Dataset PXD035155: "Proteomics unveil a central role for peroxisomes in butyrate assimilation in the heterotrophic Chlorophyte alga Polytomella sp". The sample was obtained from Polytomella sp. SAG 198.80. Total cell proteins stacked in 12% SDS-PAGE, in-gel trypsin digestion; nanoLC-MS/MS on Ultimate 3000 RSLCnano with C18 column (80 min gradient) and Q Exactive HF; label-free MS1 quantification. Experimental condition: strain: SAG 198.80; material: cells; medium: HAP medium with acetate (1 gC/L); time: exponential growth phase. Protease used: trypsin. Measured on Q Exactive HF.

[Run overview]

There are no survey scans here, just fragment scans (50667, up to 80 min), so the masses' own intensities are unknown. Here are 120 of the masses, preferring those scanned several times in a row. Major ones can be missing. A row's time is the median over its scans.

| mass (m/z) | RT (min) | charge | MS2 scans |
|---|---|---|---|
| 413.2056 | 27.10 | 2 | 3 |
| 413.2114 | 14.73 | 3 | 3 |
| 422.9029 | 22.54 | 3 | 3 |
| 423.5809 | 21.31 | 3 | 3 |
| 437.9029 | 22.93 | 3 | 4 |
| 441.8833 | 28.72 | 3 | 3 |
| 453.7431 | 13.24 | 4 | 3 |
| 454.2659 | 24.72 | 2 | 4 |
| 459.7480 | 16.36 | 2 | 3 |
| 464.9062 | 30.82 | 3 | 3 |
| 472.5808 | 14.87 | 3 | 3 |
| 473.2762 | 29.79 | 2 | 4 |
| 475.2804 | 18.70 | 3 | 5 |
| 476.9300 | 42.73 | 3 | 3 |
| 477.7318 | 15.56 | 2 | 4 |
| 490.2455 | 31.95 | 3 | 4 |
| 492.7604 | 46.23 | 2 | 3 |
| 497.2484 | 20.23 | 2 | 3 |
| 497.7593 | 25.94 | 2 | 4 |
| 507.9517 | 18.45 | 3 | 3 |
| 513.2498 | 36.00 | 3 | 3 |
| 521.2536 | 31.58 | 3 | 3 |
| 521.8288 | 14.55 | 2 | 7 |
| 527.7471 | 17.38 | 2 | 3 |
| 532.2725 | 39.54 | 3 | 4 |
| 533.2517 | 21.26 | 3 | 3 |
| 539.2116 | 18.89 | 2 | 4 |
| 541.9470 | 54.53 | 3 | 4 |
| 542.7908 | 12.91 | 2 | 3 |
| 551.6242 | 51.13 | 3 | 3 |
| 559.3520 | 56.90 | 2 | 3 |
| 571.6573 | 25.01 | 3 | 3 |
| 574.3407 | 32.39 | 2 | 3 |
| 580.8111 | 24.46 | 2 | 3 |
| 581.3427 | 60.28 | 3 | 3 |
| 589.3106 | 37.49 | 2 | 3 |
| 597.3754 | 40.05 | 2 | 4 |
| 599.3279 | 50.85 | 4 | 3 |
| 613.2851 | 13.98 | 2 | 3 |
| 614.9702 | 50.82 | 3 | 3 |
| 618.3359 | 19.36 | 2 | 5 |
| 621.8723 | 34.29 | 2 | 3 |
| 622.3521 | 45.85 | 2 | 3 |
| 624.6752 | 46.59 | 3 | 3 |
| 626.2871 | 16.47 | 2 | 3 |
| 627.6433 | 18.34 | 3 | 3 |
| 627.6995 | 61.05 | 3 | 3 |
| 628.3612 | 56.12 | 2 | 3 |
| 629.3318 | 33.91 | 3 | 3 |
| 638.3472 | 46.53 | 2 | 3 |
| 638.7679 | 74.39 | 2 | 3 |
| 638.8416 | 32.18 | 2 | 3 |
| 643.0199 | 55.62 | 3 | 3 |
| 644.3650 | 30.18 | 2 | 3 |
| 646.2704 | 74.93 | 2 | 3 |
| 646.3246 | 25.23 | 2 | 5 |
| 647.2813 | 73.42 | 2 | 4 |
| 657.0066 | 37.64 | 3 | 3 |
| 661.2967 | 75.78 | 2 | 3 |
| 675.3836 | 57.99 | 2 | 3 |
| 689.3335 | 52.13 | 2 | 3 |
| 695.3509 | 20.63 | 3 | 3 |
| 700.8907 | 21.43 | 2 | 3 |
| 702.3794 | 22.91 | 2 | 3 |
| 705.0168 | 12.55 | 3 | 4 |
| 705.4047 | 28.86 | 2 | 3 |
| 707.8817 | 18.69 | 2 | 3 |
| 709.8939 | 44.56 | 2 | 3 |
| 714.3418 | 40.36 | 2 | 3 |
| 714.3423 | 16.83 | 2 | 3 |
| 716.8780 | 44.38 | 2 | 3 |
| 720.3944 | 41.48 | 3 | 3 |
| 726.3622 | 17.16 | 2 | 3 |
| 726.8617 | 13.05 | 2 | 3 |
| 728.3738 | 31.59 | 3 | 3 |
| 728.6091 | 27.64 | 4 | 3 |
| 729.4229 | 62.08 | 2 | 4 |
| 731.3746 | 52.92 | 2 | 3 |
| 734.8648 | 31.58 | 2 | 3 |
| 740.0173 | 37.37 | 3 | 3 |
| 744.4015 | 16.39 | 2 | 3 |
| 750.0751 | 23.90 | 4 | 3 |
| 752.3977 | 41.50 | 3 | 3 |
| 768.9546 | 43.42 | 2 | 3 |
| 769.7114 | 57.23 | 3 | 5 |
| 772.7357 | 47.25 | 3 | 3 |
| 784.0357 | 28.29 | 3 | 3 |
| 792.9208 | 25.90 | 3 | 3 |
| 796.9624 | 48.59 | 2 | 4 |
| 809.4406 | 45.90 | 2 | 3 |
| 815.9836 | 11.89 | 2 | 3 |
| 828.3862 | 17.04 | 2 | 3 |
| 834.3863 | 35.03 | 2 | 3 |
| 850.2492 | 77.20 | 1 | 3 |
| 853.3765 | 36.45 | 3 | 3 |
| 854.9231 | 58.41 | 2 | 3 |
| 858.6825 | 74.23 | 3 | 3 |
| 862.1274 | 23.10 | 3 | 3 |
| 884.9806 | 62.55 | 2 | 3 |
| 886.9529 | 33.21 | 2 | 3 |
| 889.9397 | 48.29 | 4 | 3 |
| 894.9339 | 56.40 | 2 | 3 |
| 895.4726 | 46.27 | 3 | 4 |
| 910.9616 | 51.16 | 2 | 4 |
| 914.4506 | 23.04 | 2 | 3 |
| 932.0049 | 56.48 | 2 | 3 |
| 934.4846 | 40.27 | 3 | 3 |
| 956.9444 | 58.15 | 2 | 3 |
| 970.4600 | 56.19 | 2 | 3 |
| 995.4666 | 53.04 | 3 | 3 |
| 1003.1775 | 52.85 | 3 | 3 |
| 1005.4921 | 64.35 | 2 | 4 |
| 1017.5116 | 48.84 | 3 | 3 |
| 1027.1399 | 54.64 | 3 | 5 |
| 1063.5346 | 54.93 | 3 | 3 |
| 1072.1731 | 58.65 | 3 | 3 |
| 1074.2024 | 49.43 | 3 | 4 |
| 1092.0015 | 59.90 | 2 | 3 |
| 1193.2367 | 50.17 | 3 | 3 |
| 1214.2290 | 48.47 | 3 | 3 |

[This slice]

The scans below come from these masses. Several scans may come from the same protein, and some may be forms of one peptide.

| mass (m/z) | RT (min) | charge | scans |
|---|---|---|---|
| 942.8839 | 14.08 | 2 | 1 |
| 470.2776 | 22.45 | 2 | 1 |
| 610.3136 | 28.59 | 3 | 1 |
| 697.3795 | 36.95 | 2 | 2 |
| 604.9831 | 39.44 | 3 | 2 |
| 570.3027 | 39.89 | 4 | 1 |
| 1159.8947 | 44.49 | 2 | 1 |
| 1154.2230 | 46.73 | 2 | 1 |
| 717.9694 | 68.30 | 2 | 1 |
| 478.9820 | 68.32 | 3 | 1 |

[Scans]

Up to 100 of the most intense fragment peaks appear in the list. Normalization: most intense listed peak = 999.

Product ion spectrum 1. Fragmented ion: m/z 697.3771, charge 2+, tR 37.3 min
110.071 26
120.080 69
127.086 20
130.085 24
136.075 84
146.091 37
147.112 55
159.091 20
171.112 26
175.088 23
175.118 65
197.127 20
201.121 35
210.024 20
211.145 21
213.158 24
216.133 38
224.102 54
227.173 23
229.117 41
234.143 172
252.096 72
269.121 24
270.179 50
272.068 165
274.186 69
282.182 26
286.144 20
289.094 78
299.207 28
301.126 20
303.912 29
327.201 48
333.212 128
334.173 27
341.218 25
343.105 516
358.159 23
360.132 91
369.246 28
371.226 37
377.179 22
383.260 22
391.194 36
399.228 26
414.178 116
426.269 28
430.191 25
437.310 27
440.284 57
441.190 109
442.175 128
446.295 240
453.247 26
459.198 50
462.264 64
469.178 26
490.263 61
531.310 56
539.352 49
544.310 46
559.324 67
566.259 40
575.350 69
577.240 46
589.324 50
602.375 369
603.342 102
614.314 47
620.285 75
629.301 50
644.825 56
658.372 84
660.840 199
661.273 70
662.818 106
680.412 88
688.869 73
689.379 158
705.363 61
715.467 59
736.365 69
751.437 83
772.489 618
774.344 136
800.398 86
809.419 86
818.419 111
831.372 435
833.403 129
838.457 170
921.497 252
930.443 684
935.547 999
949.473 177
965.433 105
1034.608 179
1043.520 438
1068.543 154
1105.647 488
Candidate peptides:
#1 QC[Carbamidomethyl]AVYGLGVLVSK (prob. 99%)
Protein: TOG domain-containing protein (PPAR00522_LOCUS16125, A0A7S0VCH6, Polytomella parva)
Fragment matches:
- y_1-NH3, 130.085
- imm(Y), 136.075
- y_1, 147.112
- AV internal, 171.112
- VL internal, 213.158
- y_2-H2O, 216.133
- y_2, 234.143
- LGV internal, 270.179
- b_2-NH3, 272.068
- b_2, 289.094
- GLGV internal, 327.201
- y_3, 333.212
- AVY internal, 334.173
- b_3-NH3, 343.105
- b_3, 360.132
- GVLV internal, 369.246
- LGVL internal, 383.260
- AVYG internal, 391.194
- b_4-H2O, 441.190
- b_4-NH3, 442.175
- y_4, 446.295
- b_4, 459.198
- b_6-H2O, 661.273
- y_7, 715.467
- y_8, 772.489
- b_8-H2O, 831.372
- b_9-H2O, 930.443
- y_9, 935.547
- y_10, 1034.608
- b_10-H2O, 1043.520
- y_11, 1105.647

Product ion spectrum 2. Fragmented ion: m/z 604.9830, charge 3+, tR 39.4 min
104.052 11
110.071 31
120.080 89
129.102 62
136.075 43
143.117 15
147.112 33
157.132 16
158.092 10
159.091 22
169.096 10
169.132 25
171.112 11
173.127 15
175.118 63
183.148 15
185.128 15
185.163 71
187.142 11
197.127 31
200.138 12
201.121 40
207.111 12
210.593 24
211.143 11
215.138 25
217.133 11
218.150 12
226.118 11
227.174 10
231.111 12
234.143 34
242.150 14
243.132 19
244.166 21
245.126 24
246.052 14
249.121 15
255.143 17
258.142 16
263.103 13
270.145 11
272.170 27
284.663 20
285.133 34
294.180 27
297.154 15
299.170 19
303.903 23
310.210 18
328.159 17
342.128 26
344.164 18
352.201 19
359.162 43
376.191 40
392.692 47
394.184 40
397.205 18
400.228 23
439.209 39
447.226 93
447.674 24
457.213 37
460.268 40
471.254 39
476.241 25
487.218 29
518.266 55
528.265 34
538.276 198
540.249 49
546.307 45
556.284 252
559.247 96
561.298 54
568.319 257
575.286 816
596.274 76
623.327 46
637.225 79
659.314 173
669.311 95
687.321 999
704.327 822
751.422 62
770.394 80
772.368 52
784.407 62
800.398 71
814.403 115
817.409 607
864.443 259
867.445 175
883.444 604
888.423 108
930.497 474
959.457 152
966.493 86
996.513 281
Candidate peptides:
#1 HFATVMPVLLEGAANSR (prob. 99%)
Protein: TOG domain-containing protein (PPAR00522_LOCUS16125, A0A7S0VCH6, Polytomella parva)
Fragment matches:
- imm(M), 104.052
- imm(H), 110.071
- imm(F), 120.080
- y_1-NH3, 158.092
- PV-CO internal, 169.132
- TV-CO internal, 173.127
- y_1, 175.118
- PV internal, 197.127
- TV internal, 201.121
- LE-CO internal, 215.138
- LL internal, 227.174
- LE internal, 243.132
- y_2-NH3, 245.126
- b_2, 285.133
- PVL internal, 310.210
- b_6(2+), 344.164
- y_3-NH3, 359.162
- y_3, 376.191
- b_7(2+), 392.692
- b_4-H2O, 439.209
- y_4, 447.226
- b_4, 457.213
- y_5, 518.266
- b_5-H2O, 538.276
- b_10-H2O(2+), 546.307
- b_5, 556.284
- y_6, 575.286
- b_6-H2O, 669.311
- b_6, 687.321
- y_7, 704.327
- y_8, 817.409
- b_8, 883.444
- y_9, 930.497

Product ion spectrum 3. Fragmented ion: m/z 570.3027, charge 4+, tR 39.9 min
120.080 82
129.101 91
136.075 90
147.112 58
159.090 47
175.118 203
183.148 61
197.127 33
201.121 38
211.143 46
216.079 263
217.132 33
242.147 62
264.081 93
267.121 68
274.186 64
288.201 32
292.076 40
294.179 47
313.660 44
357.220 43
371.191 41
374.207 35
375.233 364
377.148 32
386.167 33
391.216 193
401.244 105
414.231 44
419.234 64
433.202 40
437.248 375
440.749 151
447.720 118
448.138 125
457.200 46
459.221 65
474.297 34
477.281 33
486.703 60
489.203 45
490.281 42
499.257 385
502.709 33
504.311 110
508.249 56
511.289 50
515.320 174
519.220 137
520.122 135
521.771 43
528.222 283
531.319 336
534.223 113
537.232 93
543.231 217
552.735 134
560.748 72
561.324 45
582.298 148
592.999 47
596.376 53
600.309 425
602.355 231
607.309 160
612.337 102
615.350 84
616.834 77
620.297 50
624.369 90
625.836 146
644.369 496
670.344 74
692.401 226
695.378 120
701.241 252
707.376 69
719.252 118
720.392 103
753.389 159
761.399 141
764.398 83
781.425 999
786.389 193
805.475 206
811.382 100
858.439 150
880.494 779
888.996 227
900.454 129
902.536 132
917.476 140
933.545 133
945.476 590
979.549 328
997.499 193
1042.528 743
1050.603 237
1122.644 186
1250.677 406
Candidate peptides:
#1 C[Carbamidomethyl]MPLKGDLLEAAVVHEQLVR (prob. 99%)
Protein: TOG domain-containing protein (PPAR00522_LOCUS16125, A0A7S0VCH6, Polytomella parva)
Fragment matches:
- y_1, 175.118
- AAV internal, 242.147
- a_2, 264.081
- y_2, 274.186
- b_2, 292.076
- EQL internal, 371.191
- y_6(2+), 391.216
- LKGD internal, 414.231
- y_7(2+), 440.749
- y_8(2+), 490.281
- HEQL internal, 508.249
- y_10(2+), 561.324
- y_16(3+), 592.999
- y_11-H2O(2+), 616.834
- PLKGDL internal, 624.369
- y_11(2+), 625.836
- y_5, 644.369
- y_6-NH3, 764.398
- y_6, 781.425
- y_7, 880.494
- y_16(2+), 888.996
- y_9, 1050.603
- y_11, 1250.677

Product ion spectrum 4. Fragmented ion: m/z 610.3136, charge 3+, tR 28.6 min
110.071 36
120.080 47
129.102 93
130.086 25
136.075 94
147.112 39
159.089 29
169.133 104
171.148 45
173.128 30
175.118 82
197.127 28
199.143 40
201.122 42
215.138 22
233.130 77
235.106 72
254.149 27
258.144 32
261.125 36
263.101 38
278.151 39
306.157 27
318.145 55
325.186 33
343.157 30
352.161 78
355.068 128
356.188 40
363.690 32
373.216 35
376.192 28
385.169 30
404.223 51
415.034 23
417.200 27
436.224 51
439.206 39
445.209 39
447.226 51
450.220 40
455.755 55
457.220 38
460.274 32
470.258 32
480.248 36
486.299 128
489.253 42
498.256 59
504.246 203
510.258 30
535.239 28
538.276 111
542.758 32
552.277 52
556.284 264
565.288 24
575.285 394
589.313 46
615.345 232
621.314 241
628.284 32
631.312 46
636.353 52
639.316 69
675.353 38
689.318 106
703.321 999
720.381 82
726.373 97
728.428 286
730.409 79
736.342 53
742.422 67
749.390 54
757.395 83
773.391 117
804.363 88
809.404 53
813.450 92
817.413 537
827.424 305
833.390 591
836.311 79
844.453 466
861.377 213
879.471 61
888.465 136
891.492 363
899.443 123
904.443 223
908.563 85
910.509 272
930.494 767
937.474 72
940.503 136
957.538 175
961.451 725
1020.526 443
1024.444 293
Compared with scan 2, the neutral mass is about 15.99 Da heavier. The peaks in common include that scan's b_4, b_5, y_1, y_3, y_4, y_6, y_8 and y_9. Shifted by that mass, divided by the ion's charge: that scan's b_6 to 703.321, b_6(2+) to 352.161, b_8 to 899.443.
Candidate peptides:
#1 HFATVM[Oxidation]PVLLEGAANSR (prob. 98%)
Protein: TOG domain-containing protein (PPAR00522_LOCUS16125, A0A7S0VCH6, Polytomella parva)
Fragment matches:
- imm(H), 110.071
- imm(F), 120.080
- y_1, 175.118
- b_6-H2O(2+), 343.157
- b_6(2+), 352.161
- y_3, 376.192
- b_4-H2O, 439.206
- TVM[Oxidation]P internal, 445.209
- y_4, 447.226
- b_8(2+), 450.220
- b_4, 457.220
- b_5-H2O, 538.276
- b_5, 556.284
- y_6, 575.285
- b_6, 703.321
- y_8, 817.413
- b_8, 899.443
- y_9, 930.494

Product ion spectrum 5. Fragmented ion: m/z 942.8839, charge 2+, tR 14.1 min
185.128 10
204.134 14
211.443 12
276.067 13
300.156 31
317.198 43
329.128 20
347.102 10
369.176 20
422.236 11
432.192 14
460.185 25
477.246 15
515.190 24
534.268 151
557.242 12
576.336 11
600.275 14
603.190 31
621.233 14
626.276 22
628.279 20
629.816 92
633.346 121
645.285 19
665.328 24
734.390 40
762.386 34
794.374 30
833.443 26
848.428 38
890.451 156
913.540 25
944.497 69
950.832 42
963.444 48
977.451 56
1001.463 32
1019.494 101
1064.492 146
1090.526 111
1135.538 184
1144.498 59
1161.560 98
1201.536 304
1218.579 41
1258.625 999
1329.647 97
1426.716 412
Candidate peptides:
#1 DEDNEM[Oxidation]ATDNTVGC[Carbamidomethyl]LGK (prob. 99%)
Protein: TOG domain-containing protein (PPAR00522_LOCUS16125, A0A7S0VCH6, Polytomella parva)
Fragment matches:
- y_2, 204.134
- y_4, 477.246
- y_5, 534.268
- b_5, 603.190
- y_6, 633.346
- y_7, 734.390
- y_8, 848.428
- y_9, 963.444
- y_10, 1064.492
- y_11, 1135.538
- y_12-CH4SO, 1218.579

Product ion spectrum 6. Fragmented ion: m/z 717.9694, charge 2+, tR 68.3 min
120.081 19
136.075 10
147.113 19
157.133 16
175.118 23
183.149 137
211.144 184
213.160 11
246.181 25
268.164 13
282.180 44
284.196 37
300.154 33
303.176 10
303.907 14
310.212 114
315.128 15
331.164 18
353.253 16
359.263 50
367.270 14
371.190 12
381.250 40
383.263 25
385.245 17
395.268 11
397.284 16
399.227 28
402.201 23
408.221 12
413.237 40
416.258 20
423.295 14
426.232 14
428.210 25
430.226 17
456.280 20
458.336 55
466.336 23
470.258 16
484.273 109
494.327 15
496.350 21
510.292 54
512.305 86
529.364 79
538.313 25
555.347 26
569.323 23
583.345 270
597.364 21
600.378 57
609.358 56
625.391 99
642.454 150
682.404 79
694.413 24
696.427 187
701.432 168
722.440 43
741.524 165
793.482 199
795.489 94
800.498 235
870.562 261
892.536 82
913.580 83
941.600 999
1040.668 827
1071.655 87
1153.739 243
Candidate peptides:
#1 LAPLVAEVLAVLVK (prob. 98%)
Protein: TOG domain-containing protein (PPAR00522_LOCUS16125, A0A7S0VCH6, Polytomella parva)
Fragment matches:
- y_1, 147.113
- a_2, 157.133
- PL-CO internal, 183.149
- PL internal, 211.144
- LV internal, 213.160
- y_2, 246.181
- b_3, 282.180
- LVA internal, 284.196
- VAE internal, 300.154
- PLV internal, 310.212
- y_3, 359.263
- a_4, 367.270
- APLV internal, 381.250
- VLAV internal, 383.263
- b_4, 395.268
- LVAE internal, 413.237
- y_4, 458.336
- a_5, 466.336
- b_5, 494.327
- PLVAE internal, 510.292
- y_5, 529.364
- PLVAEV internal, 609.358
- y_6, 642.454
- b_7, 694.413
- y_7, 741.524
- b_8, 793.482
- y_8, 870.562
- y_9, 941.600
- y_10, 1040.668
- y_11, 1153.739

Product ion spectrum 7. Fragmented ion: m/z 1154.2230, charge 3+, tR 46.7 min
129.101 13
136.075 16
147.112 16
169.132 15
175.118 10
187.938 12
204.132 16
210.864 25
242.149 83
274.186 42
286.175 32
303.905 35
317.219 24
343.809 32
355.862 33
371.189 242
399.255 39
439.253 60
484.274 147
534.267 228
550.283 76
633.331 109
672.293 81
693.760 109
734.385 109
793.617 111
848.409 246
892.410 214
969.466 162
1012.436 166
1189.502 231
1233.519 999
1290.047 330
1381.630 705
Candidate peptides:
#1 IQELLTAIISAPNARDEDN[Deamidated]EMATDNTVGC[Carbamidomethyl]LGK (prob. 30%)
#2 IQELLTAIISAPN[Deamidated]ARDEDNEMATDNTVGC[Carbamidomethyl]LGK (prob. 25%)
#3 IQELLTAIISAPNARDEDNEMATDNTVGC[Carbamidomethyl]LGK with an M+1 precursor (prob. 20%)
#4 IQELLTAIISAPNARDEDNEMATDN[Deamidated]TVGC[Carbamidomethyl]LGK (prob. 15%)
Protein: TOG domain-containing protein (PPAR00522_LOCUS16125, A0A7S0VCH6, Polytomella parva)
Fragment matches, assuming the first:
- y_1-H2O, 129.101
- y_1, 147.112
- y_2, 204.132
- b_2, 242.149
- LTA internal, 286.175
- y_3, 317.219
- b_3, 371.189
- LLTA internal, 399.255
- b_4, 484.274
- y_5, 534.267
- y_6, 633.331
- y_7, 734.385
- y_23(2+), 1233.519
- y_24(2+), 1290.047

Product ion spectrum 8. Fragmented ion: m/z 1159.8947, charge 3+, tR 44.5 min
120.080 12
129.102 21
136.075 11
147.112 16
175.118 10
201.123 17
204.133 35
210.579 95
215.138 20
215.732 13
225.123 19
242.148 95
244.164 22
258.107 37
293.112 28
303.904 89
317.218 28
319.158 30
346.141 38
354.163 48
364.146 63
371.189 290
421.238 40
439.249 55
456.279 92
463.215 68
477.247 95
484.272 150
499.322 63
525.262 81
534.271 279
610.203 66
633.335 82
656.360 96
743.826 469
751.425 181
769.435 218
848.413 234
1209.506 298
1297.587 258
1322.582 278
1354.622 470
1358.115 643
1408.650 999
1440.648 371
Candidate peptides:
#1 IQELLTAIISAPNARDEDN[Deamidated]EM[Oxidation]ATDNTVGC[Carbamidomethyl]LGK with an M+1 precursor (prob. 30%)
#2 IQELLTAIISAPN[Deamidated]ARDEDNEM[Oxidation]ATDNTVGC[Carbamidomethyl]LGK with an M+1 precursor (prob. 25%)
#3 IQELLTAIISAPNARDEDNEM[Oxidation]ATDNTVGC[Carbamidomethyl]LGK with an M+2 precursor (prob. 25%)
#4 something else (prob. 20%)
Protein: TOG domain-containing protein (PPAR00522_LOCUS16125, A0A7S0VCH6, Polytomella parva)
Fragment matches, assuming the first:
- y_1-H2O, 129.102
- y_1, 147.112
- y_2, 204.133
- b_2-NH3, 225.123
- b_2, 242.148
- y_3, 317.218
- b_3-NH3, 354.163
- b_3, 371.189
- a_4, 456.279
- y_4, 477.247
- b_4, 484.272
- y_5, 534.271
- y_6, 633.335
- b_7-H2O, 751.425
- b_7, 769.435
- y_8, 848.413
- y_25(2+), 1354.622
- y_27-CH4SO(2+), 1408.650
- y_27(2+), 1440.648

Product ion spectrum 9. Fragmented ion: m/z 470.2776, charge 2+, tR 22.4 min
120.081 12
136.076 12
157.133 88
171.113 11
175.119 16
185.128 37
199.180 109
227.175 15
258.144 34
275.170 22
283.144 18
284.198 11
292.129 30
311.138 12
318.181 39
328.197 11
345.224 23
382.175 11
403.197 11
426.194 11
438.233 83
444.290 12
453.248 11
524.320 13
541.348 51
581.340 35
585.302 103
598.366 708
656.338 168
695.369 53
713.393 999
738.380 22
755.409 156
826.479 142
Candidate peptides:
#1 LIDGPVGLR (prob. 90%)
Protein: TOG domain-containing protein (PPAR00522_LOCUS16125, A0A7S0VCH6, Polytomella parva)
Fragment matches:
- GL internal, 171.113
- y_1, 175.119
- a_2, 199.180
- b_2, 227.175
- y_3-NH3, 328.197
- y_3, 345.224
- y_4, 444.290
- y_5-NH3, 524.320
- y_5, 541.348
- y_6-NH3, 581.340
- y_6, 598.366
- y_7, 713.393
- y_8, 826.479

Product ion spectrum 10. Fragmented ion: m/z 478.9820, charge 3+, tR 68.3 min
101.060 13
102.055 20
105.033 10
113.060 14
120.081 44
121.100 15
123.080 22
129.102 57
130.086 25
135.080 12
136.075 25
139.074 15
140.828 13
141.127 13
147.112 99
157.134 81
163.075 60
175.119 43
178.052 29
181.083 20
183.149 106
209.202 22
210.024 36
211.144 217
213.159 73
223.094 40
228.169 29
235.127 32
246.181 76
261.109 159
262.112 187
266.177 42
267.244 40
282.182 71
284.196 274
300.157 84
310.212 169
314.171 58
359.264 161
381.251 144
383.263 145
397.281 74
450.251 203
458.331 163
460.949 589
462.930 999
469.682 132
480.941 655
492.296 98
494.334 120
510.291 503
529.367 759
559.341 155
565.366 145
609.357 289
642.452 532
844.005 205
The same neutral mass as scan 6, at another charge and at about the same time. Recurring here: that scan's b_3, b_5, y_1, y_2, y_3, y_4, y_5 and y_6.
Candidate peptides:
#1 LAPLVAEVLAVLVK (prob. 98%)
Protein: TOG domain-containing protein (PPAR00522_LOCUS16125, A0A7S0VCH6, Polytomella parva)
Fragment matches:
- imm(E), 102.055
- y_1-H2O, 129.102
- y_1-NH3, 130.086
- y_1, 147.112
- a_2, 157.134
- y_2-H2O, 228.169
- y_2, 246.181
- b_3, 282.182
- LVA internal, 284.196
- VAE internal, 300.157
- PLV internal, 310.212
- y_3, 359.264
- APLV internal, 381.251
- VLAV internal, 383.263
- LAVL internal, 397.281
- y_4, 458.331
- b_5, 494.334
- PLVAE internal, 510.291
- y_5, 529.367
- b_6, 565.366
- PLVAEV internal, 609.357
- y_6, 642.452

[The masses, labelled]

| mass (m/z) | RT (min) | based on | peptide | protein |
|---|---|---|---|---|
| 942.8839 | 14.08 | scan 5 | DEDNEM[Oxidation]ATDNTVGC[Carbamidomethyl]LGK | TOG domain-containing protein (A0A7S0VCH6) |
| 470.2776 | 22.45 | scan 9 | LIDGPVGLR | TOG domain-containing protein (A0A7S0VCH6) |
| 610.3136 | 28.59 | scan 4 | HFATVM[Oxidation]PVLLEGAANSR | TOG domain-containing protein (A0A7S0VCH6) |
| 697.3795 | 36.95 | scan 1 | QC[Carbamidomethyl]AVYGLGVLVSK | TOG domain-containing protein (A0A7S0VCH6) |
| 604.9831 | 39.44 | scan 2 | HFATVMPVLLEGAANSR | TOG domain-containing protein (A0A7S0VCH6) |
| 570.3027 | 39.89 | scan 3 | C[Carbamidomethyl]MPLKGDLLEAAVVHEQLVR | TOG domain-containing protein (A0A7S0VCH6) |
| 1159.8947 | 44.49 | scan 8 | IQELLTAIISAPNARDEDN[Deamidated]EM[Oxidation]ATDNTVGC[Carbamidomethyl]LGK with an M+1 precursor (uncertain) | TOG domain-containing protein (A0A7S0VCH6) |
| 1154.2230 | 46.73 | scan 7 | IQELLTAIISAPNARDEDN[Deamidated]EMATDNTVGC[Carbamidomethyl]LGK (uncertain) | TOG domain-containing protein (A0A7S0VCH6) |
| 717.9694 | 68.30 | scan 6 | LAPLVAEVLAVLVK | TOG domain-containing protein (A0A7S0VCH6) |
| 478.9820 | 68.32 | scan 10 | LAPLVAEVLAVLVK | TOG domain-containing protein (A0A7S0VCH6) |

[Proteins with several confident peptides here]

- Scans 1, 2, 3, 4, 5, 6, 7, 8, 9 and 10: 7 peptides of TOG domain-containing protein (PPAR00522_LOCUS16125, A0A7S0VCH6, Polytomella parva). These scans cover residues 928-944, 950-962, 974-1005, 1028-1047, 1056-1069 and 1077-1085 of its 1150 residues.